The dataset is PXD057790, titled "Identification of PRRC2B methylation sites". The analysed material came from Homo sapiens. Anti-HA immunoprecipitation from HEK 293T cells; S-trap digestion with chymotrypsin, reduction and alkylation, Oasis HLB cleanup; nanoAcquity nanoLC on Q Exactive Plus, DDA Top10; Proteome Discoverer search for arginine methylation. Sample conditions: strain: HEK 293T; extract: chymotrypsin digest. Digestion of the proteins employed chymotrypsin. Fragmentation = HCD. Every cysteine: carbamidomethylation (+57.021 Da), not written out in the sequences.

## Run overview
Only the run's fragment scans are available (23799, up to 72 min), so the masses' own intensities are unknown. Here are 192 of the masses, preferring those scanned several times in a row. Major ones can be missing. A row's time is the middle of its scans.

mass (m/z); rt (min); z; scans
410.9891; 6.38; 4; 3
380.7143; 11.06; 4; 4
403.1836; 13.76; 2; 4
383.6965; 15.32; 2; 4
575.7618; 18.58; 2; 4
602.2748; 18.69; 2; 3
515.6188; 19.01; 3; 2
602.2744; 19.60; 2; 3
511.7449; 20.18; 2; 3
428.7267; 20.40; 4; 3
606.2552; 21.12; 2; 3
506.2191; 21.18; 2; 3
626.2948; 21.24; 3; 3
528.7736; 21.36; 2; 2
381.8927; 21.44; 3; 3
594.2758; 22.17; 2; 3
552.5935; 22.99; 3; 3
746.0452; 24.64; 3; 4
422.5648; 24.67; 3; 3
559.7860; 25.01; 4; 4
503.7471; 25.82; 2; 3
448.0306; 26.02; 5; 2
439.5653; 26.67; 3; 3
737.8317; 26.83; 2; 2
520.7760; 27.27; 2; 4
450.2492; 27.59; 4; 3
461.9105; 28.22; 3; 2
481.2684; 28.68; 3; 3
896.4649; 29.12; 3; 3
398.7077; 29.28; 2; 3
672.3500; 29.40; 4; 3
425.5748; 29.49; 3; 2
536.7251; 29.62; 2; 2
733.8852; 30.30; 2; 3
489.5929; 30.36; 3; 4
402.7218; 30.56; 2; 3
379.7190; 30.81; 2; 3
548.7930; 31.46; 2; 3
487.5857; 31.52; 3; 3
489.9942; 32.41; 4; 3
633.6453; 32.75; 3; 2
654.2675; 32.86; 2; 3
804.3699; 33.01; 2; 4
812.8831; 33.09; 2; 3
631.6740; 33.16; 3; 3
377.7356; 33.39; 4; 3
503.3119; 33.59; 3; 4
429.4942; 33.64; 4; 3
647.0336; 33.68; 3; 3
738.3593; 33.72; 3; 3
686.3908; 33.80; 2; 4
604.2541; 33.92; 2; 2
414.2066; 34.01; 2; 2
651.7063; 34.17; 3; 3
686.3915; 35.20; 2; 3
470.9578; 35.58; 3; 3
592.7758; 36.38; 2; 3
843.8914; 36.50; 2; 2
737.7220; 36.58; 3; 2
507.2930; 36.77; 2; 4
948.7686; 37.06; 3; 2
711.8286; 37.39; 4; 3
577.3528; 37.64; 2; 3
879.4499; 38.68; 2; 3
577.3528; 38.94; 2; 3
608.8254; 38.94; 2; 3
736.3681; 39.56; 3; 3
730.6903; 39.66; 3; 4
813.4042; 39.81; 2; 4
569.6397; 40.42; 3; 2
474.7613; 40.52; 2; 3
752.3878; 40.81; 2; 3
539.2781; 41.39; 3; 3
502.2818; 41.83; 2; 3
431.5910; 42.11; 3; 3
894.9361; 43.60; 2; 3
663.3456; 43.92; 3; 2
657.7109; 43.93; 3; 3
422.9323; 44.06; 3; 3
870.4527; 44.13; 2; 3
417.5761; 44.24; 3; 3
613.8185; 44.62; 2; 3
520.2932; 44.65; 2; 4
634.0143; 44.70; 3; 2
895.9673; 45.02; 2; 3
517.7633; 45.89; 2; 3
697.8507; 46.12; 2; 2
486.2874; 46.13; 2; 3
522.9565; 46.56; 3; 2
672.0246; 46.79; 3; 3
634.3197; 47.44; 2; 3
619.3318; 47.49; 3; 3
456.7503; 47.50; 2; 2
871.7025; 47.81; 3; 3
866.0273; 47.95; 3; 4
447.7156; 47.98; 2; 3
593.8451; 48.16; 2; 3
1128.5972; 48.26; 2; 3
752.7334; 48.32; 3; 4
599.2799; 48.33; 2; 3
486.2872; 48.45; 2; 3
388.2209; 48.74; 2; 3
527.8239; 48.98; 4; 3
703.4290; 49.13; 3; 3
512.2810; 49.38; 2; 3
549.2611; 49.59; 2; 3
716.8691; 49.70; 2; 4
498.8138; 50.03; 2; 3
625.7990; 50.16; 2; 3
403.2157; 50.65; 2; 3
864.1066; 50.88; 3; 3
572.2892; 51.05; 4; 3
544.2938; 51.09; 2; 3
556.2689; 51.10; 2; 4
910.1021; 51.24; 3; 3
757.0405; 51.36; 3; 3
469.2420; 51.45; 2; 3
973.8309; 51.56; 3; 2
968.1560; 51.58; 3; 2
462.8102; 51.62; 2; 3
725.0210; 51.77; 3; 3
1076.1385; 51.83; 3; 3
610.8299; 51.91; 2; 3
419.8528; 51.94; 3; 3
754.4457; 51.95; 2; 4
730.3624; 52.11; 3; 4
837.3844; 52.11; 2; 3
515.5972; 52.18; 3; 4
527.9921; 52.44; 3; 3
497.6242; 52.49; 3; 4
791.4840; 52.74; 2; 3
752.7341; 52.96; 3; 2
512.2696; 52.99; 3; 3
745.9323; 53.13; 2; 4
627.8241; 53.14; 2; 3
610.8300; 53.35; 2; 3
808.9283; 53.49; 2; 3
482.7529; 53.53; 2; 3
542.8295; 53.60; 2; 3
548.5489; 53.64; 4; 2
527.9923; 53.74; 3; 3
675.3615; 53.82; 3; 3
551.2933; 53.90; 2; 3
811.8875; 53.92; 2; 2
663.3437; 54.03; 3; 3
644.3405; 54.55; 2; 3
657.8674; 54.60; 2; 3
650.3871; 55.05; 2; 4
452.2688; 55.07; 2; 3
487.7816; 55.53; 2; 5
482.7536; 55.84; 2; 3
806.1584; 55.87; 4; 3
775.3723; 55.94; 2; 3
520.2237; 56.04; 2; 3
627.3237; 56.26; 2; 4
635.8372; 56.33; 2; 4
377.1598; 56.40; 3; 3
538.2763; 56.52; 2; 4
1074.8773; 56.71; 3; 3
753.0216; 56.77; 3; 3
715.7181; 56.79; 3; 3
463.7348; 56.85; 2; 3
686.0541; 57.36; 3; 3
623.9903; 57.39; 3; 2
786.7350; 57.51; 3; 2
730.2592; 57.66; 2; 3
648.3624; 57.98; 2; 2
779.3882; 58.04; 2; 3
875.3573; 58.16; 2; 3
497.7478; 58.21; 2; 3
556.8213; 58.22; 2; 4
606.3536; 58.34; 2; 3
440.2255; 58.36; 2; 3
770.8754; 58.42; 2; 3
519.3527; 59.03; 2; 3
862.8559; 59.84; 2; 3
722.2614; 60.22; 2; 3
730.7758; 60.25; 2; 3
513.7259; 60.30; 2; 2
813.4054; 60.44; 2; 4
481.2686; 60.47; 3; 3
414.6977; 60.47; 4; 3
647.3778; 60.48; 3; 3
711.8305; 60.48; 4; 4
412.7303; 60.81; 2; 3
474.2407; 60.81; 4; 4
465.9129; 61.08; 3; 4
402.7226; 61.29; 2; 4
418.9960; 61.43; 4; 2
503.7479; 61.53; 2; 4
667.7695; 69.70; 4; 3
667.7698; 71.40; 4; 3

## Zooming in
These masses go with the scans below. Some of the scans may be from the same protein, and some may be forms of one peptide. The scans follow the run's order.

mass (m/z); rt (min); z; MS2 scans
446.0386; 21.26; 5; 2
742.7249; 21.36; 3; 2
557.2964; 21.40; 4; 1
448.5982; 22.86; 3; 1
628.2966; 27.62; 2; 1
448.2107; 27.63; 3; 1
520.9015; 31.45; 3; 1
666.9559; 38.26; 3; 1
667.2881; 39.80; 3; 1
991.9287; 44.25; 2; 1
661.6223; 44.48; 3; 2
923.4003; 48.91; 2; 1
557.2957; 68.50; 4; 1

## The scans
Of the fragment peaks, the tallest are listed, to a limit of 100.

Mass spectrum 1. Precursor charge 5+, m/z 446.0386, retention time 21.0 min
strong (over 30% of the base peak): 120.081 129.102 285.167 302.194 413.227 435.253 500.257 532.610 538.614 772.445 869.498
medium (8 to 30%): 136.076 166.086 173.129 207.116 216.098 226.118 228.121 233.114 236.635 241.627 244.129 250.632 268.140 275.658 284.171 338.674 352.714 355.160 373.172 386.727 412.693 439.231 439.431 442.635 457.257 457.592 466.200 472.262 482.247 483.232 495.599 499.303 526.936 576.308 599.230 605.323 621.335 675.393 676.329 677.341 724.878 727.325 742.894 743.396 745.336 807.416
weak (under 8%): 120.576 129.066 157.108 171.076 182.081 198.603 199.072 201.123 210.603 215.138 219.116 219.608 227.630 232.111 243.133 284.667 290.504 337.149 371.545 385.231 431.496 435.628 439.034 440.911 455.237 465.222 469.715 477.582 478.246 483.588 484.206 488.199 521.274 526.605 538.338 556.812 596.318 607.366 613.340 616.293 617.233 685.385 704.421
Peptide call: RQQSIEDKEDKPPPRQKF
Estimated confidence: 0.99
Could also be: none close
Source protein: Protein PRRC2B (PRRC2B, Q5JSZ5)
Peak annotations: immonium F (120.081), y(1) (166.086), int(SI-CO) (173.129), b(3)-NH3²⁺ (198.603), int(SI) (201.123), b(3)²⁺ (207.116), int(IE-CO) (215.138), int(QS) (216.098), b(4)-H2O²⁺ (241.627), int(IE) (243.133), int(DK) (244.129), b(4)²⁺ (250.632), b(2)-NH3 (268.140), b(2) (285.167), y(7)³⁺ (290.504), int(EDK-H2O) (355.160), y(9)³⁺ (371.545), int(EDK) (373.172), a(3) (385.231), y(6)²⁺ (386.727), b(3) (413.227), y(7)²⁺ (435.253), prec-NH3⁵⁺ (442.635), y(11)³⁺ (457.257), y(11)³⁺+i (457.592), a(4) (472.262), b(4)-H2O (482.247), b(4)-NH3 (483.232), int(DKED) (488.199), y(12)³⁺ (495.599), y(8)²⁺ (499.303), b(4) (500.257), y(13)³⁺ (538.614), y(9)²⁺ (556.812), y(14)³⁺ (576.308), b(5)-NH3 (596.318), y(15)³⁺ (605.323), int(PPRQK) (607.366), b(5) (613.340), y(10)²⁺ (621.335), y(5) (675.393), y(11)²⁺ (685.385), int(PPPRQK) (704.421), y(12)²⁺ (742.894), y(12)²⁺+i (743.396), y(6) (772.445), y(13)²⁺ (807.416), y(7) (869.498)

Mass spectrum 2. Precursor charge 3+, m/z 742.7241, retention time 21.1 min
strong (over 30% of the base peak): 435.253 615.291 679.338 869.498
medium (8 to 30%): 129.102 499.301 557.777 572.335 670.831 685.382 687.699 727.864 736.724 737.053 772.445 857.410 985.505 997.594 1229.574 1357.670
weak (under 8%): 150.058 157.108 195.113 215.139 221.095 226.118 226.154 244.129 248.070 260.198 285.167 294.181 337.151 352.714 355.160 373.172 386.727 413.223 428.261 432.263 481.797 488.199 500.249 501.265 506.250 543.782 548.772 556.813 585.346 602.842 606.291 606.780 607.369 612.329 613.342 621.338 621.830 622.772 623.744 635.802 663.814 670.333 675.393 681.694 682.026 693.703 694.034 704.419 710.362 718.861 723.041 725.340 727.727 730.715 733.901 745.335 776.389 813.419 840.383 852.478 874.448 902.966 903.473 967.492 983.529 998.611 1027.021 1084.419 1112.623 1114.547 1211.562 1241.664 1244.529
The same neutral mass as scan 1, at another charge and at about the same time. The peaks in common include scan 1's y(6), y(6)²⁺, y(7), y(7)²⁺, y(8)²⁺, y(9)²⁺, y(10)²⁺ and y(11)²⁺.
Peptide call: RQQSIEDKEDKPPPRQKF
Estimated confidence: 0.99
Could also be: none close
Source protein: Protein PRRC2B (PRRC2B, Q5JSZ5)
Peak annotations: int(PP) (195.113), int(KP) (226.154), int(DK) (244.129), b(2) (285.167), y(2) (294.181), int(EDK-H2O) (355.160), int(EDK) (373.172), y(6)²⁺ (386.727), b(3) (413.223), y(7)²⁺ (435.253), int(DKED) (488.199), y(8)²⁺ (499.301), int(KEDK) (501.265), b(9)-H2O²⁺ (548.772), y(9)²⁺ (556.813), b(9)²⁺ (557.777), a(5) (585.346), b(10)-H2O²⁺ (606.291), b(10)-NH3²⁺ (606.780), int(PPRQK) (607.369), y(10)-H2O²⁺ (612.329), b(5) (613.342), b(10)²⁺ (615.291), y(10)²⁺ (621.338), b(11)-H2O²⁺ (670.333), b(11)-NH3²⁺ (670.831), y(5) (675.393), b(11)²⁺ (679.338), y(11)²⁺ (685.382), int(PPPRQK) (704.419), b(12)-H2O²⁺ (718.861), b(12)²⁺ (727.864), prec-H2O³⁺ (736.724), prec-NH3³⁺ (737.053), y(6) (772.445), b(13)²⁺ (776.389), b(7)-NH3 (840.383), y(7)-NH3 (852.478), b(7) (857.410), y(7) (869.498), b(15)²⁺ (902.966), b(15)²⁺+i (903.473), b(8)-H2O (967.492), b(8) (985.505), y(8) (997.594), y(17)-NH3²⁺ (1027.021), y(9) (1112.623), b(9) (1114.547), b(10)-H2O (1211.562), b(10) (1229.574), y(10) (1241.664), b(11) (1357.670)

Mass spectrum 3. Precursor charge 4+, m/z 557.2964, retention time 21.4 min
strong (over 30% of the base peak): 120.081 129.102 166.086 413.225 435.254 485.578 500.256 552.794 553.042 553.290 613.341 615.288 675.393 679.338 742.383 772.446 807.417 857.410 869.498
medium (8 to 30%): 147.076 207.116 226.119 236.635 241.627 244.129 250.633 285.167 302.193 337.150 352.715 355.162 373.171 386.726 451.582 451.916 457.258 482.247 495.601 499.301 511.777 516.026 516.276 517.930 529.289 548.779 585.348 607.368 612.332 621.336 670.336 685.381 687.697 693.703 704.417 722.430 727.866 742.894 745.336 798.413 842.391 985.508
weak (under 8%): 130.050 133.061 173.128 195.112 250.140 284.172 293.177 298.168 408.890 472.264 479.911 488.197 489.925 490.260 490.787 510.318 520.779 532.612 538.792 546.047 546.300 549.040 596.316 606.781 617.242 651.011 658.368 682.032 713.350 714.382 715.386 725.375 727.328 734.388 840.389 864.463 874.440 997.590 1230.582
The same neutral mass as scan 1, in a different charge state and at about the same time. Shared peaks include scan 1's y(7)²⁺, y(8)²⁺, y(10)²⁺, y(11)²⁺, y(11)³⁺, y(12)²⁺, y(12)³⁺ and y(13)²⁺.
Peptide call: RQQSIEDKEDKPPPRQKF
Estimated confidence: 0.99
Could also be: none close
Source protein: Protein PRRC2B (PRRC2B, Q5JSZ5)
Peak annotations: immonium F (120.081), y(1) (166.086), int(PP) (195.112), b(3)²⁺ (207.116), b(4)-H2O²⁺ (241.627), int(DK) (244.129), b(4)²⁺ (250.633), b(2) (285.167), b(5)-H2O²⁺ (298.168), int(EDK-H2O) (355.162), int(EDK) (373.171), y(6)²⁺ (386.726), b(3) (413.225), y(7)²⁺ (435.254), y(11)³⁺ (457.258), a(4) (472.264), b(4)-H2O (482.247), b(12)³⁺ (485.578), int(DKED) (488.197), y(8)-NH3²⁺ (490.787), y(12)³⁺ (495.601), y(8)²⁺ (499.301), b(4) (500.256), int(PRQK) (510.318), b(13)³⁺ (517.930), prec-H2O⁴⁺ (552.794), prec-NH3⁴⁺ (553.042), prec-NH3⁴⁺+i (553.290), a(5) (585.348), b(5)-NH3 (596.316), b(10)-NH3²⁺ (606.781), int(PPRQK) (607.368), y(10)-H2O²⁺ (612.332), b(5) (613.341), b(10)²⁺ (615.288), y(10)²⁺ (621.336), y(5)-NH3 (658.368), b(11)-H2O²⁺ (670.336), y(5) (675.393), b(11)²⁺ (679.338), y(11)²⁺ (685.381), b(17)³⁺ (687.697), int(PPPRQK) (704.417), b(12)²⁺ (727.866), y(12)-NH3²⁺ (734.388), b(6) (742.383), y(12)²⁺ (742.894), y(6) (772.446), y(13)-H2O²⁺ (798.413), y(13)²⁺ (807.417), b(7)-NH3 (840.389), b(7) (857.410), y(7) (869.498), b(8) (985.508), y(8) (997.590)

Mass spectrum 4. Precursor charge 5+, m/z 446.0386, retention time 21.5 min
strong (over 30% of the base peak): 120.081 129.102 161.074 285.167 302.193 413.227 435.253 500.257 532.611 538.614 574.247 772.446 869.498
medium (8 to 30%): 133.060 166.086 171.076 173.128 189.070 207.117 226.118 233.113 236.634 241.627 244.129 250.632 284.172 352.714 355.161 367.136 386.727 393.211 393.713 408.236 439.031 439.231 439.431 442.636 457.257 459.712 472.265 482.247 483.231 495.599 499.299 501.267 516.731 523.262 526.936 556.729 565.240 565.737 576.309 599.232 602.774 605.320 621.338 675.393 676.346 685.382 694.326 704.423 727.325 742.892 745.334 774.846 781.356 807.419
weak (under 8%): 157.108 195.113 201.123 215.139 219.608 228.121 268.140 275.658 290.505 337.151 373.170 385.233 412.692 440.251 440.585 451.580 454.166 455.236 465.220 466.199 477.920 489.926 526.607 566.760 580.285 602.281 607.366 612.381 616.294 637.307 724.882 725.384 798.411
The same precursor as scan 1 and at about the same time. Shared peaks include scan 1's y(11)²⁺, y(11)³⁺, y(12)²⁺, y(12)³⁺, y(13)²⁺, y(13)³⁺, y(14)³⁺ and y(15)³⁺.
Peptide call: RQQSIEDKEDKPPPRQKF
Estimated confidence: 0.99
Could also be: none close
Source protein: Protein PRRC2B (PRRC2B, Q5JSZ5)
Peak annotations: immonium F (120.081), y(1) (166.086), int(SI-CO) (173.128), int(PP) (195.113), int(SI) (201.123), b(3)²⁺ (207.117), b(4)-H2O²⁺ (241.627), int(DK) (244.129), b(4)²⁺ (250.632), b(2)-NH3 (268.140), b(2) (285.167), y(7)³⁺ (290.505), int(EDK-H2O) (355.161), int(EDK) (373.170), a(3) (385.233), y(6)²⁺ (386.727), b(3) (413.227), y(7)²⁺ (435.253), prec-NH3⁵⁺ (442.636), y(11)³⁺ (457.257), a(4) (472.265), b(4)-H2O (482.247), b(4)-NH3 (483.231), y(12)³⁺ (495.599), y(8)²⁺ (499.299), b(4) (500.257), int(KEDK) (501.267), y(13)³⁺ (538.614), y(14)³⁺ (576.309), y(15)³⁺ (605.320), int(PPRQK) (607.366), y(10)²⁺ (621.338), y(5) (675.393), y(11)²⁺ (685.382), int(PPPRQK) (704.423), y(12)²⁺ (742.892), y(6) (772.446), y(13)-H2O²⁺ (798.411), y(13)²⁺ (807.419), y(7) (869.498)

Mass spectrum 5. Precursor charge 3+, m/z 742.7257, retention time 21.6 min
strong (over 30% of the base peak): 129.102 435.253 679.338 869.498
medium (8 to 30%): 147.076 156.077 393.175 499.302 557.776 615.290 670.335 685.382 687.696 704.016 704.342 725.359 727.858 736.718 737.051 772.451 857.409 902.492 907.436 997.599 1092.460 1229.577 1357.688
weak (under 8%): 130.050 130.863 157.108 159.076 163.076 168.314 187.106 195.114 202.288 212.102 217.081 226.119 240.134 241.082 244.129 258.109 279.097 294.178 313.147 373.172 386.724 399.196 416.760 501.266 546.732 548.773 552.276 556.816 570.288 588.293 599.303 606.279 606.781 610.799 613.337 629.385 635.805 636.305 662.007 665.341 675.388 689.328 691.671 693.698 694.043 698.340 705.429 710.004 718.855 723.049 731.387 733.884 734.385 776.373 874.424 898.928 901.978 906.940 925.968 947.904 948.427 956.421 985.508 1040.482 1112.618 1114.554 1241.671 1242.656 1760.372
The same neutral mass as scan 3, at another charge and at about the same time. Shared peaks include that scan's y(5), y(6), y(6)²⁺, y(7), y(7)²⁺, y(8), y(8)²⁺ and y(11)²⁺.
Peptide call: RQQSIEDKEDKPPPRQKF
Estimated confidence: 0.99
Could also be: none close
Source protein: Protein PRRC2B (PRRC2B, Q5JSZ5)
Peak annotations: int(PP) (195.114), int(DK) (244.129), y(2) (294.178), int(EDK) (373.172), y(6)²⁺ (386.724), y(7)²⁺ (435.253), y(8)²⁺ (499.302), int(KEDK) (501.266), b(9)-H2O²⁺ (548.773), y(9)²⁺ (556.816), b(9)²⁺ (557.776), b(10)-H2O²⁺ (606.279), b(10)-NH3²⁺ (606.781), b(5) (613.337), b(10)²⁺ (615.290), b(11)-H2O²⁺ (670.335), y(5) (675.388), b(11)²⁺ (679.338), y(11)²⁺ (685.382), b(12)-H2O²⁺ (718.855), b(6)-NH3 (725.359), b(12)²⁺ (727.858), y(12)-H2O²⁺ (733.884), y(12)-NH3²⁺ (734.385), prec-H2O³⁺ (736.718), prec-NH3³⁺ (737.051), y(6) (772.451), b(7) (857.409), y(7) (869.498), b(8) (985.508), y(8) (997.599), y(9) (1112.618), b(9) (1114.554), b(10) (1229.577), y(10) (1241.671), b(11) (1357.688)

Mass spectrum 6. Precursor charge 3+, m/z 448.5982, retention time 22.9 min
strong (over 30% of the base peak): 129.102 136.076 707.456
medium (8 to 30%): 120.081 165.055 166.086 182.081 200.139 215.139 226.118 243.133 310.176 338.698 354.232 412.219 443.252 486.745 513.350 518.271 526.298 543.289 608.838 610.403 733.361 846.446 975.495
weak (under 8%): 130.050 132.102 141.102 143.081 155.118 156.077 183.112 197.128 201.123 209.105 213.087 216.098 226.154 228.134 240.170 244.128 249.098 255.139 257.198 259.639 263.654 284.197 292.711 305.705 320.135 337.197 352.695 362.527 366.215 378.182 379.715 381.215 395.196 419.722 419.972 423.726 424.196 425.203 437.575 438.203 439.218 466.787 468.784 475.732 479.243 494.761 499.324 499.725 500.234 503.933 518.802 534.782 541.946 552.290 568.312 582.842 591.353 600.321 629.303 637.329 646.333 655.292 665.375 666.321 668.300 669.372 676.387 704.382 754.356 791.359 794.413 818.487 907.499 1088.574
Peptide call: KAPDPQPPPRKL
Estimated confidence: 0.99
Could also be: none close
Source protein: Protein PRRC2B (PRRC2B, Q5JSZ5)
Peak annotations: y(1) (132.102), b(2)-NH3 (183.112), b(2) (200.139), b(5)²⁺ (255.139), y(5)²⁺ (305.705), y(6)²⁺ (354.232), b(4)-NH3 (395.196), b(4) (412.219), y(8)²⁺ (466.787), y(4) (513.350), y(5) (610.403), b(6) (637.329), y(6) (707.456), y(7)-NH3 (818.487)

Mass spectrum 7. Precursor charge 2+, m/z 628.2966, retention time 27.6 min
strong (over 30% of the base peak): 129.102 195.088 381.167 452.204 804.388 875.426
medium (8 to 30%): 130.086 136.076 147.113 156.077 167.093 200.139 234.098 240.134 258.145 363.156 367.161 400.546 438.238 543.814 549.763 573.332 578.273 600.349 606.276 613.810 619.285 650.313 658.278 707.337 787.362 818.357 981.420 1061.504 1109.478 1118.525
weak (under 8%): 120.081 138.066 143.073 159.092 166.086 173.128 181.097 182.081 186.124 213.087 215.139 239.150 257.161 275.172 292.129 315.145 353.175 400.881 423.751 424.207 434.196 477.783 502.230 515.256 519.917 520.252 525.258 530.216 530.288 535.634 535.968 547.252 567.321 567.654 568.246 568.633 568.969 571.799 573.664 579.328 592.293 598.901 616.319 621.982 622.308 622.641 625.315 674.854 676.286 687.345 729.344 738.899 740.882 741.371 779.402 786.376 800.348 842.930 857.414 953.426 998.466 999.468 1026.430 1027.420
Peptide call: HGWAPGPDYQK
Estimated confidence: 0.99
Could also be: none close
Source protein: Protein PRRC2B (PRRC2B, Q5JSZ5)
Peak annotations: y(1)-H2O (129.102), y(1)-NH3 (130.086), immonium Y (136.076), y(1) (147.113), immonium W (159.092), a(2) (167.093), b(2) (195.088), int(PD) (213.087), y(2)-H2O (257.161), y(2)-NH3 (258.145), y(2) (275.172), int(YQ) (292.129), int(GWA) (315.145), a(3) (353.175), b(3)-H2O (363.156), int(PGPD) (367.161), b(3) (381.167), a(4) (424.207), b(4)-H2O (434.196), y(3) (438.238), b(4) (452.204), b(6) (606.276), prec-H2O²⁺ (619.285), y(5) (650.313), int(PGPDYQ) (658.278), y(6) (707.337), y(7)-H2O (786.376), y(7)-NH3 (787.362), b(8)-H2O (800.348), y(7) (804.388), b(8) (818.357), y(8)-H2O (857.414), y(8) (875.426), a(9) (953.426), b(9) (981.420), y(9) (1061.504), b(10) (1109.478), y(10) (1118.525)

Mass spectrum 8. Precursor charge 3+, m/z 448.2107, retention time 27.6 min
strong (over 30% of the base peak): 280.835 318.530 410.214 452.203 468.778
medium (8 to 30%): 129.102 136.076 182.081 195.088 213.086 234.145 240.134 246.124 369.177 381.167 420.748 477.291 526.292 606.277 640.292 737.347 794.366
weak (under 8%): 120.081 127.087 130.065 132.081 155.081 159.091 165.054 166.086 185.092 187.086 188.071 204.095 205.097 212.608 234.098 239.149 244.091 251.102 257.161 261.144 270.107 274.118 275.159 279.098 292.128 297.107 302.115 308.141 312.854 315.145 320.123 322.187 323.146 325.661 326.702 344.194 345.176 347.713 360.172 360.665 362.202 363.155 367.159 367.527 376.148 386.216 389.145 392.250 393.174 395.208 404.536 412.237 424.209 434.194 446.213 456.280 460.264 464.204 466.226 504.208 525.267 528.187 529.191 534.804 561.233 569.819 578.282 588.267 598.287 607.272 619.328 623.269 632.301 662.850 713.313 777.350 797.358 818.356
Compared with scan 7, the neutral mass is about 87.03 Da heavier. Recurring here: scan 7's b(2), b(3), b(4), b(6) and b(8). Shifted by that mass: scan 7's y(1) to 234.145 (y(2) here), y(2) to 362.202 (y(3) here), y(3) to 525.267 (y(4) here), y(5) to 737.347 (y(6) here), y(6) to 794.366 (y(7) here).
Peptide call: HGWAPGPDYQKS
Estimated confidence: 0.99
Could also be: none close
Source protein: Protein PRRC2B (PRRC2B, Q5JSZ5)
Peak annotations: immonium Y (136.076), immonium W (159.091), b(3)-H2O²⁺ (182.081), b(2) (195.088), y(2) (234.145), int(GPD) (270.107), int(GWA) (315.145), y(3)-H2O (344.194), y(3)-NH3 (345.176), y(6)-H2O²⁺ (360.172), y(6)-NH3²⁺ (360.665), y(3) (362.202), b(3)-H2O (363.155), int(PGPD) (367.159), y(6)²⁺ (369.177), int(PDY) (376.148), b(3) (381.167), a(4) (424.209), b(4)-H2O (434.194), y(8)²⁺ (446.213), b(4) (452.203), int(PDYQ) (504.208), y(4) (525.267), a(6) (578.282), b(6)-H2O (588.267), b(6) (606.277), y(5)-NH3 (623.269), int(PDYQK) (632.301), y(5) (640.292), y(6) (737.347), y(7) (794.366), b(8) (818.356)

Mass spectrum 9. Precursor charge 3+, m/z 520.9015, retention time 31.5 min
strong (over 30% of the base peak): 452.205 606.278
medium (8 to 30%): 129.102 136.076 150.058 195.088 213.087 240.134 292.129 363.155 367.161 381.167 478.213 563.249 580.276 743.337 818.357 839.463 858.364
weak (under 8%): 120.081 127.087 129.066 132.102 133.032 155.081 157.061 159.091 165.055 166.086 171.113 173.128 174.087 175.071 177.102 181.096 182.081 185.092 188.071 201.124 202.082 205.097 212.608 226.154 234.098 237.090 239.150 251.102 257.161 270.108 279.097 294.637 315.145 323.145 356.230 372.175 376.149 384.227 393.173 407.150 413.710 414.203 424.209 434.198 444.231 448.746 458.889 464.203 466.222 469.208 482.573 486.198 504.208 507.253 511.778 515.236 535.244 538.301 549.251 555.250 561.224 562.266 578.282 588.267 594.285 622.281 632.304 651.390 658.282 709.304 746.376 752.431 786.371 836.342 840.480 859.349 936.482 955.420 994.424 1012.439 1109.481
Compared with scan 8, the neutral mass is about 218.07 Da heavier. The peaks in common include scan 8's b(2), b(3), b(4), b(6) and b(8). Moved by the same mass, divided by the ion's charge: that scan's y(3) to 580.276 (y(5) here), y(4) to 743.337 (y(6) here), y(5) to 858.364 (y(7) here), y(6) to 955.420 (y(8) here), y(6)²⁺ to 478.213 (y(8)²⁺ here).
Peptide call: HGWAPGPDYQKSSM
Estimated confidence: 0.99
Could also be: none close
Source protein: Protein PRRC2B (PRRC2B, Q5JSZ5)
Peak annotations: int(PG-CO) (127.087), immonium Y (136.076), y(1) (150.058), int(PG) (155.081), int(SS-H2O) (157.061), immonium W (159.091), int(SS) (175.071), b(3)-H2O²⁺ (182.081), int(PD-CO) (185.092), b(2) (195.088), int(PD) (213.087), y(2) (237.090), int(DY-CO) (251.102), int(QK) (257.161), int(GPD) (270.108), int(DY) (279.097), int(YQ) (292.129), b(6)-H2O²⁺ (294.637), int(GWA) (315.145), b(3)-H2O (363.155), int(PGPD) (367.161), y(6)²⁺ (372.175), int(PDY) (376.149), b(3) (381.167), a(4) (424.209), b(4)-H2O (434.198), b(4) (452.205), y(8)-H2O²⁺ (469.208), y(8)²⁺ (478.213), int(PDYQ) (504.208), int(YQKS) (507.253), b(5) (549.251), y(5)-H2O (562.266), y(5)-NH3 (563.249), a(6) (578.282), y(5) (580.276), b(6)-H2O (588.267), b(6) (606.278), int(PDYQK) (632.304), int(PGPDYQ) (658.282), y(6) (743.337), b(8) (818.357), y(7) (858.364), y(8) (955.420), y(9)-H2O (994.424), y(9) (1012.439), b(10) (1109.481)

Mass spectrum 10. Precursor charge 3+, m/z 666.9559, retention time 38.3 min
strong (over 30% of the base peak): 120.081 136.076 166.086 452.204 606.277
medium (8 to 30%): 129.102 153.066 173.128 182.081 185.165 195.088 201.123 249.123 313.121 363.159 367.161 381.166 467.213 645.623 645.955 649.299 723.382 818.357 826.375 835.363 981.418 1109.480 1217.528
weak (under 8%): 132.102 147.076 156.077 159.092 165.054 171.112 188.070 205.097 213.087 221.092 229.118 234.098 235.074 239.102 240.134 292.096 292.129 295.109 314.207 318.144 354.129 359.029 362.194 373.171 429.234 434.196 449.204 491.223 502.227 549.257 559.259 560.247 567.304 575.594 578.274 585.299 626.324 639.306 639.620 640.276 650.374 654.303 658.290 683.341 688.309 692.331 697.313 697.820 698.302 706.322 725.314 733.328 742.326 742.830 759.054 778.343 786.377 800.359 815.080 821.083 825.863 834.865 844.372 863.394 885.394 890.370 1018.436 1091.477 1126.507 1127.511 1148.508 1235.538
Against scan 9, the neutral mass is about 438.16 Da heavier. Recurring here: that scan's b(2), b(3), b(4), b(5), b(6), b(8) and b(10). Shifted by that mass: that scan's y(5) to 1018.436 (y(9) here).
Peptide call: HGWAPGPDYQKSSMGSM[Oxidation]F
Estimated confidence: 0.98
Could also be: none close
Source protein: Protein PRRC2B (PRRC2B, Q5JSZ5)
Peak annotations: immonium F (120.081), immonium Y (136.076), immonium W (159.092), y(1) (166.086), b(3)-H2O²⁺ (182.081), b(2) (195.088), int(PD) (213.087), int(SM[Oxidation]) (235.074), y(2)-CH4SO (249.123), int(GSM[Oxidation]) (292.096), int(YQ) (292.129), y(2)-H2O (295.109), y(2) (313.121), b(3)-H2O (363.159), int(PGPD) (367.161), b(3) (381.166), b(4)-H2O (434.196), b(4) (452.204), b(5) (549.257), b(6) (606.277), prec-CH4SO³⁺ (645.623), prec-CH4SO³⁺+i (645.955), b(13)-H2O²⁺ (697.313), b(13)-H2O²⁺+i (697.820), b(13)²⁺ (706.322), b(15)²⁺ (800.359), b(8) (818.357), y(8)-CH4SO (826.375), b(16)-H2O²⁺ (834.865), b(16)-NH3²⁺ (835.363), y(8) (890.370), b(9) (981.418), y(9) (1018.436), b(10)-H2O (1091.477), b(10) (1109.480)

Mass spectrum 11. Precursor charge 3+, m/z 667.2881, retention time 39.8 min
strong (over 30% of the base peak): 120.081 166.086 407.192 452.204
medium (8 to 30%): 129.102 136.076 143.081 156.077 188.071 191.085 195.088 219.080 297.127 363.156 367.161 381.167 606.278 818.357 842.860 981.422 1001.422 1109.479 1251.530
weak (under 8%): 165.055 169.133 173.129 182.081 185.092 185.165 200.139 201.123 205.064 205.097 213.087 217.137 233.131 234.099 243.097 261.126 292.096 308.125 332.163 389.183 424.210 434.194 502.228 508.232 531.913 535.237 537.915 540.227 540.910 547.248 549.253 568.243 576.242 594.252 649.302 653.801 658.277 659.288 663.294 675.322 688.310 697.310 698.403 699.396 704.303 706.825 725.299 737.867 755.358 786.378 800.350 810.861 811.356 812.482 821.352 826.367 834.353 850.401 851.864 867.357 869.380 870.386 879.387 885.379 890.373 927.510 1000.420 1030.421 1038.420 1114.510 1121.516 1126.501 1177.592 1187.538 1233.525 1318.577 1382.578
Peptide call: HGWAPGPDYQKSSM[Oxidation]GSMF as its M+1 isotope
Estimated confidence: 0.99
Could also be: none close
Source protein: Protein PRRC2B (PRRC2B, Q5JSZ5)
Peak annotations: immonium F (120.081), immonium Y (136.076), y(1) (166.086), b(3)-H2O²⁺ (182.081), int(PD-CO) (185.092), b(3)²⁺ (191.085), b(2) (195.088), int(M[Oxidation]G) (205.064), int(PD) (213.087), int(SM) (219.080), int(SM[Oxidation]G) (292.096), y(2) (297.127), b(3)-H2O (363.156), int(PGPD) (367.161), b(3) (381.167), a(4) (424.210), b(4)-H2O (434.194), b(4) (452.204), b(5) (549.253), b(6) (606.278), b(12)-H2O²⁺ (653.801), b(13)-H2O²⁺ (697.310), b(8)-H2O (800.350), b(8) (818.357), b(16)-H2O²⁺ (842.860), b(16)²⁺ (851.864), y(8) (890.373), b(9) (981.422), y(9)-H2O (1000.420), y(9)-H2O+i (1001.422), b(10) (1109.479)

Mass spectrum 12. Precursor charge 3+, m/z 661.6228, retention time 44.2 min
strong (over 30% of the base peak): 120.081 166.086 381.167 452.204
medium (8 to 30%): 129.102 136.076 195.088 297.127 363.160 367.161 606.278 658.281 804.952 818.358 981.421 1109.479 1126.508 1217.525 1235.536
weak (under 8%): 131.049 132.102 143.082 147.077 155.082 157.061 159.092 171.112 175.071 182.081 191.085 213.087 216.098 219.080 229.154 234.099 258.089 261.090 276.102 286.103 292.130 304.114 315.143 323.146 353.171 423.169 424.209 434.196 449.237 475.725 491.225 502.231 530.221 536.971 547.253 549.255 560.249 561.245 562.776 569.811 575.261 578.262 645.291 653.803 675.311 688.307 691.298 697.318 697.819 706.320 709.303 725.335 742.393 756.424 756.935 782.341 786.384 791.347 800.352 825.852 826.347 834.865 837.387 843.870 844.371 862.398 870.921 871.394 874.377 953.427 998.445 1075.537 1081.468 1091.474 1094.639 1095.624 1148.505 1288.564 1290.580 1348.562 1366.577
Relative to scan 10, this peptide measures about 16.00 Da lighter. Recurring here: scan 10's b(5), b(6), b(8), b(9), b(10), b(13)²⁺, b(15)²⁺ and y(1). Moved by the same mass: that scan's y(2) to 297.127, y(8) to 874.377.
Peptide call: HGWAPGPDYQKSSMGSMF
Estimated confidence: 0.99
Could also be: none close
Source protein: Protein PRRC2B (PRRC2B, Q5JSZ5)
Peak annotations: immonium F (120.081), immonium Y (136.076), int(SS-CO) (147.077), int(PG) (155.082), int(SS-H2O) (157.061), immonium W (159.092), y(1) (166.086), int(SS) (175.071), b(3)-H2O²⁺ (182.081), b(3)²⁺ (191.085), b(2) (195.088), int(PD) (213.087), int(SM) (219.080), int(SMG-H2O) (258.089), int(SMG) (276.102), int(YQ) (292.130), y(2) (297.127), int(GWA) (315.143), a(3) (353.171), b(3)-H2O (363.160), int(PGPD) (367.161), b(3) (381.167), y(4)-H2O (423.169), a(4) (424.209), b(4)-H2O (434.196), b(4) (452.204), int(PGPDY) (530.221), b(5) (549.255), b(6) (606.278), b(12)-H2O²⁺ (653.803), int(PGPDYQ) (658.281), b(13)-H2O²⁺ (697.318), b(13)-H2O²⁺+i (697.819), b(13)²⁺ (706.320), b(15)-H2O²⁺ (791.347), b(15)²⁺ (800.352), b(8) (818.358), b(16)-H2O²⁺ (834.865), b(16)²⁺ (843.870), b(16)²⁺+i (844.371), y(8) (874.377), a(9) (953.427), b(9) (981.421), b(10)-H2O (1091.474), b(10) (1109.479)

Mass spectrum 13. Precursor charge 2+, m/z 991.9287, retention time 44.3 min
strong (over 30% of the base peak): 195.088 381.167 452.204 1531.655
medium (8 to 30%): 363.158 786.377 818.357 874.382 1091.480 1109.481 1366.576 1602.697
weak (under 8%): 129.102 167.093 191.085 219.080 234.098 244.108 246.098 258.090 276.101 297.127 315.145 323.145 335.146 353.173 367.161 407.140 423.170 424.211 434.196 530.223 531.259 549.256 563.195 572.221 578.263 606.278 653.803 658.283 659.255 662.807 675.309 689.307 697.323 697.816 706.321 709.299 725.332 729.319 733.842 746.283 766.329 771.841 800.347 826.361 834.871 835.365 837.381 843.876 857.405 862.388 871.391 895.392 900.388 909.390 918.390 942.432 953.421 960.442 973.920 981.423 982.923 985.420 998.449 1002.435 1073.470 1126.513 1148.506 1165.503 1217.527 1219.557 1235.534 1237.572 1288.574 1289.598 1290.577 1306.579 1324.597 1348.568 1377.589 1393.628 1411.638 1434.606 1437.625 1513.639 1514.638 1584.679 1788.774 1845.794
Same neutral mass as scan 12, at another charge and at about the same time. Recurring here: that scan's b(8), b(9), b(10), b(13)²⁺, b(15)²⁺, b(16)²⁺, y(2) and y(8).
Peptide call: HGWAPGPDYQKSSMGSMF
Estimated confidence: 0.99
Could also be: none close
Source protein: Protein PRRC2B (PRRC2B, Q5JSZ5)
Peak annotations: a(2) (167.093), int(SM-CO) (191.085), b(2) (195.088), int(SM) (219.080), int(GW) (244.108), int(SMG-H2O) (258.090), int(SMG) (276.101), y(2) (297.127), int(GWA) (315.145), a(3) (353.173), b(3)-H2O (363.158), int(PGPD) (367.161), b(3) (381.167), int(MGSM) (407.140), y(4)-H2O (423.170), a(4) (424.211), b(4)-H2O (434.196), b(4) (452.204), int(PGPDY) (530.223), b(5) (549.256), y(5) (572.221), b(6) (606.278), b(12)-H2O²⁺ (653.803), int(PGPDYQ) (658.283), y(6) (659.255), b(12)²⁺ (662.807), b(13)-H2O²⁺ (697.323), b(13)-NH3²⁺ (697.816), b(13)²⁺ (706.321), y(13)-NH3²⁺ (709.299), y(7) (746.283), y(14)²⁺ (766.329), b(14)²⁺ (771.841), b(15)²⁺ (800.347), b(8) (818.357), b(16)-H2O²⁺ (834.871), b(16)-NH3²⁺ (835.365), b(16)²⁺ (843.876), y(8) (874.382), b(17)-H2O²⁺ (900.388), b(17)²⁺ (909.390), a(9) (953.421), b(9) (981.423), prec-H2O²⁺ (982.923), y(9)-NH3 (985.420), y(9) (1002.435), b(10)-H2O (1091.480), b(10) (1109.481), y(10) (1165.503), b(11)-H2O (1219.557), b(11) (1237.572), b(12) (1324.597), y(12) (1377.589), b(13)-H2O (1393.628), b(13) (1411.638), y(13) (1434.606), y(14)-H2O (1513.639), y(14)-NH3 (1514.638), y(14) (1531.655), y(15)-H2O (1584.679), y(15) (1602.697), y(16) (1788.774), y(17) (1845.794)

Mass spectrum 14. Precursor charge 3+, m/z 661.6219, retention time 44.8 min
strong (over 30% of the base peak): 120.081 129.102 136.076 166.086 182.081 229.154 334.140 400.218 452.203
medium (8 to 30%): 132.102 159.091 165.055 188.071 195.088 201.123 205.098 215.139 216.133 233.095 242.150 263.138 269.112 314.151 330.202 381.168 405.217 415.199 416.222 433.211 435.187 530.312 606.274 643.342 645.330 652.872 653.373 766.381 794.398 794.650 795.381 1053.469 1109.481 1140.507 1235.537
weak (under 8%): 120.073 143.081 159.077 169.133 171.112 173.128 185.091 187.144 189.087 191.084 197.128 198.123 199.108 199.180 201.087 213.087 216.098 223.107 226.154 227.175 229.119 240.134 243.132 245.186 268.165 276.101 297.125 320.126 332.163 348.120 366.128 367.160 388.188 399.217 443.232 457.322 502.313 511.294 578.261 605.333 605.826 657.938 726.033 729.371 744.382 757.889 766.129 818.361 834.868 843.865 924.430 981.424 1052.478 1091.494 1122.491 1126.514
The same neutral mass as scan 13, at another charge. Recurring here: scan 13's b(3), b(4), b(6), b(8), b(9), b(10), b(16)²⁺ and y(2).
Peptide call: HGWAPGPDYQKSSMGSMF
Estimated confidence: 0.99
Could also be: none close
Source protein: Protein PRRC2B (PRRC2B, Q5JSZ5)
Peak annotations: immonium F (120.081), immonium Y (136.076), immonium W (159.091), y(1) (166.086), b(3)-H2O²⁺ (182.081), b(3)²⁺ (191.084), b(2) (195.088), int(SMG) (276.101), y(2) (297.125), int(PGPD) (367.160), b(3) (381.168), b(4) (452.203), b(6) (606.274), b(8) (818.361), b(16)-H2O²⁺ (834.868), b(16)²⁺ (843.865), b(9) (981.424), b(10) (1109.481)

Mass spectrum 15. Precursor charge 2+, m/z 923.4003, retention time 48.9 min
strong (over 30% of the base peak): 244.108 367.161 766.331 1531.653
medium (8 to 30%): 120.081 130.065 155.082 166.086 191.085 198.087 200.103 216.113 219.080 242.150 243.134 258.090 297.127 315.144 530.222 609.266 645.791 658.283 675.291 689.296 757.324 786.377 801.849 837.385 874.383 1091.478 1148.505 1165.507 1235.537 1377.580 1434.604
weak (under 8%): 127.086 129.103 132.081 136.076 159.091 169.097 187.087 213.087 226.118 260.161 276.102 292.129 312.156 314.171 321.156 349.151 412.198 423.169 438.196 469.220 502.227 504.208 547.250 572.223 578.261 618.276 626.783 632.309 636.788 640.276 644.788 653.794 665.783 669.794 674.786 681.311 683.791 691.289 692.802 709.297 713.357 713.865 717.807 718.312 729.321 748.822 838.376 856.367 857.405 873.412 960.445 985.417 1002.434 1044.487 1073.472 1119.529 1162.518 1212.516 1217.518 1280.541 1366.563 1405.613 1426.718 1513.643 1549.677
Relative to scan 13, the neutral mass is about 137.06 Da lighter. Recurring here: scan 13's y(5), y(8), y(9), y(10), y(12), y(13), y(14) and y(14)²⁺. Shifted by that mass: that scan's b(3) to 244.108 (b(2) here), b(4) to 315.144 (b(3) here), b(5) to 412.198 (b(4) here), b(6) to 469.220 (b(5) here).
Peptide call: GWAPGPDYQKSSMGSMF
Estimated confidence: 0.99
Could also be: none close
Source protein: Protein PRRC2B (PRRC2B, Q5JSZ5)
Peak annotations: immonium F (120.081), int(PG-CO) (127.086), immonium Y (136.076), int(PG) (155.082), immonium W (159.091), y(1) (166.086), int(AP) (169.097), int(SM-CO) (191.085), int(PD) (213.087), a(2) (216.113), int(SM) (219.080), int(APG) (226.118), b(2) (244.108), int(SMG-H2O) (258.090), int(SMG) (276.102), int(YQ) (292.129), y(2) (297.127), b(3) (315.144), int(PGPD) (367.161), b(4) (412.198), y(4)-H2O (423.169), b(5) (469.220), int(PDYQ) (504.208), int(PGPDY) (530.222), y(5) (572.223), int(PGPDYQ) (658.283), y(12)²⁺ (689.296), y(13)-NH3²⁺ (709.297), y(13)²⁺ (717.807), y(13)²⁺+i (718.312), y(14)-H2O²⁺ (757.324), y(14)²⁺ (766.331), y(15)²⁺ (801.849), y(8)-H2O (856.367), y(8) (874.383), y(9)-NH3 (985.417), y(9) (1002.434), y(10) (1165.507), y(11) (1280.541), y(12) (1377.580), b(13) (1405.613), y(13) (1434.604), y(14)-H2O (1513.643), y(14) (1531.653), b(15) (1549.677)

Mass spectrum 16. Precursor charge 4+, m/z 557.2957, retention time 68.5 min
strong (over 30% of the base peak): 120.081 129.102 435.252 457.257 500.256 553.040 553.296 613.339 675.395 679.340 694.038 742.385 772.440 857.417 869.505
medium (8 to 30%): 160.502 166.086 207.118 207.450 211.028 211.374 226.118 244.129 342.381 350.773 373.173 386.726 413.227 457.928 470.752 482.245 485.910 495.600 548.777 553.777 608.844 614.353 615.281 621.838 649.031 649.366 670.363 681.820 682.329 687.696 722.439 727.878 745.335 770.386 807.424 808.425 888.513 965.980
Same neutral mass as scan 5, in a different charge state, but 47 min later. The peaks in common include that scan's b(7), b(10)²⁺, b(11)²⁺, y(5), y(6), y(6)²⁺, y(7) and y(7)²⁺.
Peptide call: RQQSIEDKEDKPPPRQKF
Estimated confidence: 0.99
Could also be: none close
Source protein: Protein PRRC2B (PRRC2B, Q5JSZ5)
Peak annotations: immonium F (120.081), y(1) (166.086), b(3)²⁺ (207.118), int(DK) (244.129), int(EDK) (373.173), y(6)²⁺ (386.726), b(3) (413.227), y(7)²⁺ (435.252), y(11)³⁺ (457.257), b(4)-H2O (482.245), y(12)³⁺ (495.600), b(4) (500.256), b(9)-H2O²⁺ (548.777), prec-NH3⁴⁺ (553.040), prec-NH3⁴⁺+i (553.296), b(5) (613.339), b(10)²⁺ (615.281), y(5) (675.395), b(11)²⁺ (679.340), b(17)³⁺ (687.696), b(12)²⁺ (727.878), b(6) (742.385), y(6) (772.440), y(13)²⁺ (807.424), b(7) (857.417), y(7) (869.505)

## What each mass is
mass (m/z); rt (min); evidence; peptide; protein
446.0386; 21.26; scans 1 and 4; RQQSIEDKEDKPPPRQKF; PRRC2B
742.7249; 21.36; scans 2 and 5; RQQSIEDKEDKPPPRQKF; PRRC2B
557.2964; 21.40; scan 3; RQQSIEDKEDKPPPRQKF; PRRC2B
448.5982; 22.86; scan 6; KAPDPQPPPRKL; PRRC2B
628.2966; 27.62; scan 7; HGWAPGPDYQK; PRRC2B
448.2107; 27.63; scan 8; HGWAPGPDYQKS; PRRC2B
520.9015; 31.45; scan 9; HGWAPGPDYQKSSM; PRRC2B
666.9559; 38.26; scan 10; HGWAPGPDYQKSSMGSM[Oxidation]F; PRRC2B
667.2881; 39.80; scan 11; HGWAPGPDYQKSSM[Oxidation]GSMF as its M+1 isotope; PRRC2B
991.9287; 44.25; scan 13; HGWAPGPDYQKSSMGSMF; PRRC2B
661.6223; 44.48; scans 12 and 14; HGWAPGPDYQKSSMGSMF; PRRC2B
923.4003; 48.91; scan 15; GWAPGPDYQKSSMGSMF; PRRC2B
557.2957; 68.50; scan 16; RQQSIEDKEDKPPPRQKF; PRRC2B

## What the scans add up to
- Scans 1, 2, 3, 4, 5, 6, 7, 8, 9, 10, 11, 12, 13, 14, 15 and 16: 7 peptides of Protein PRRC2B (PRRC2B, Q5JSZ5). These scans cover residues 447-494 of its 2229 residues.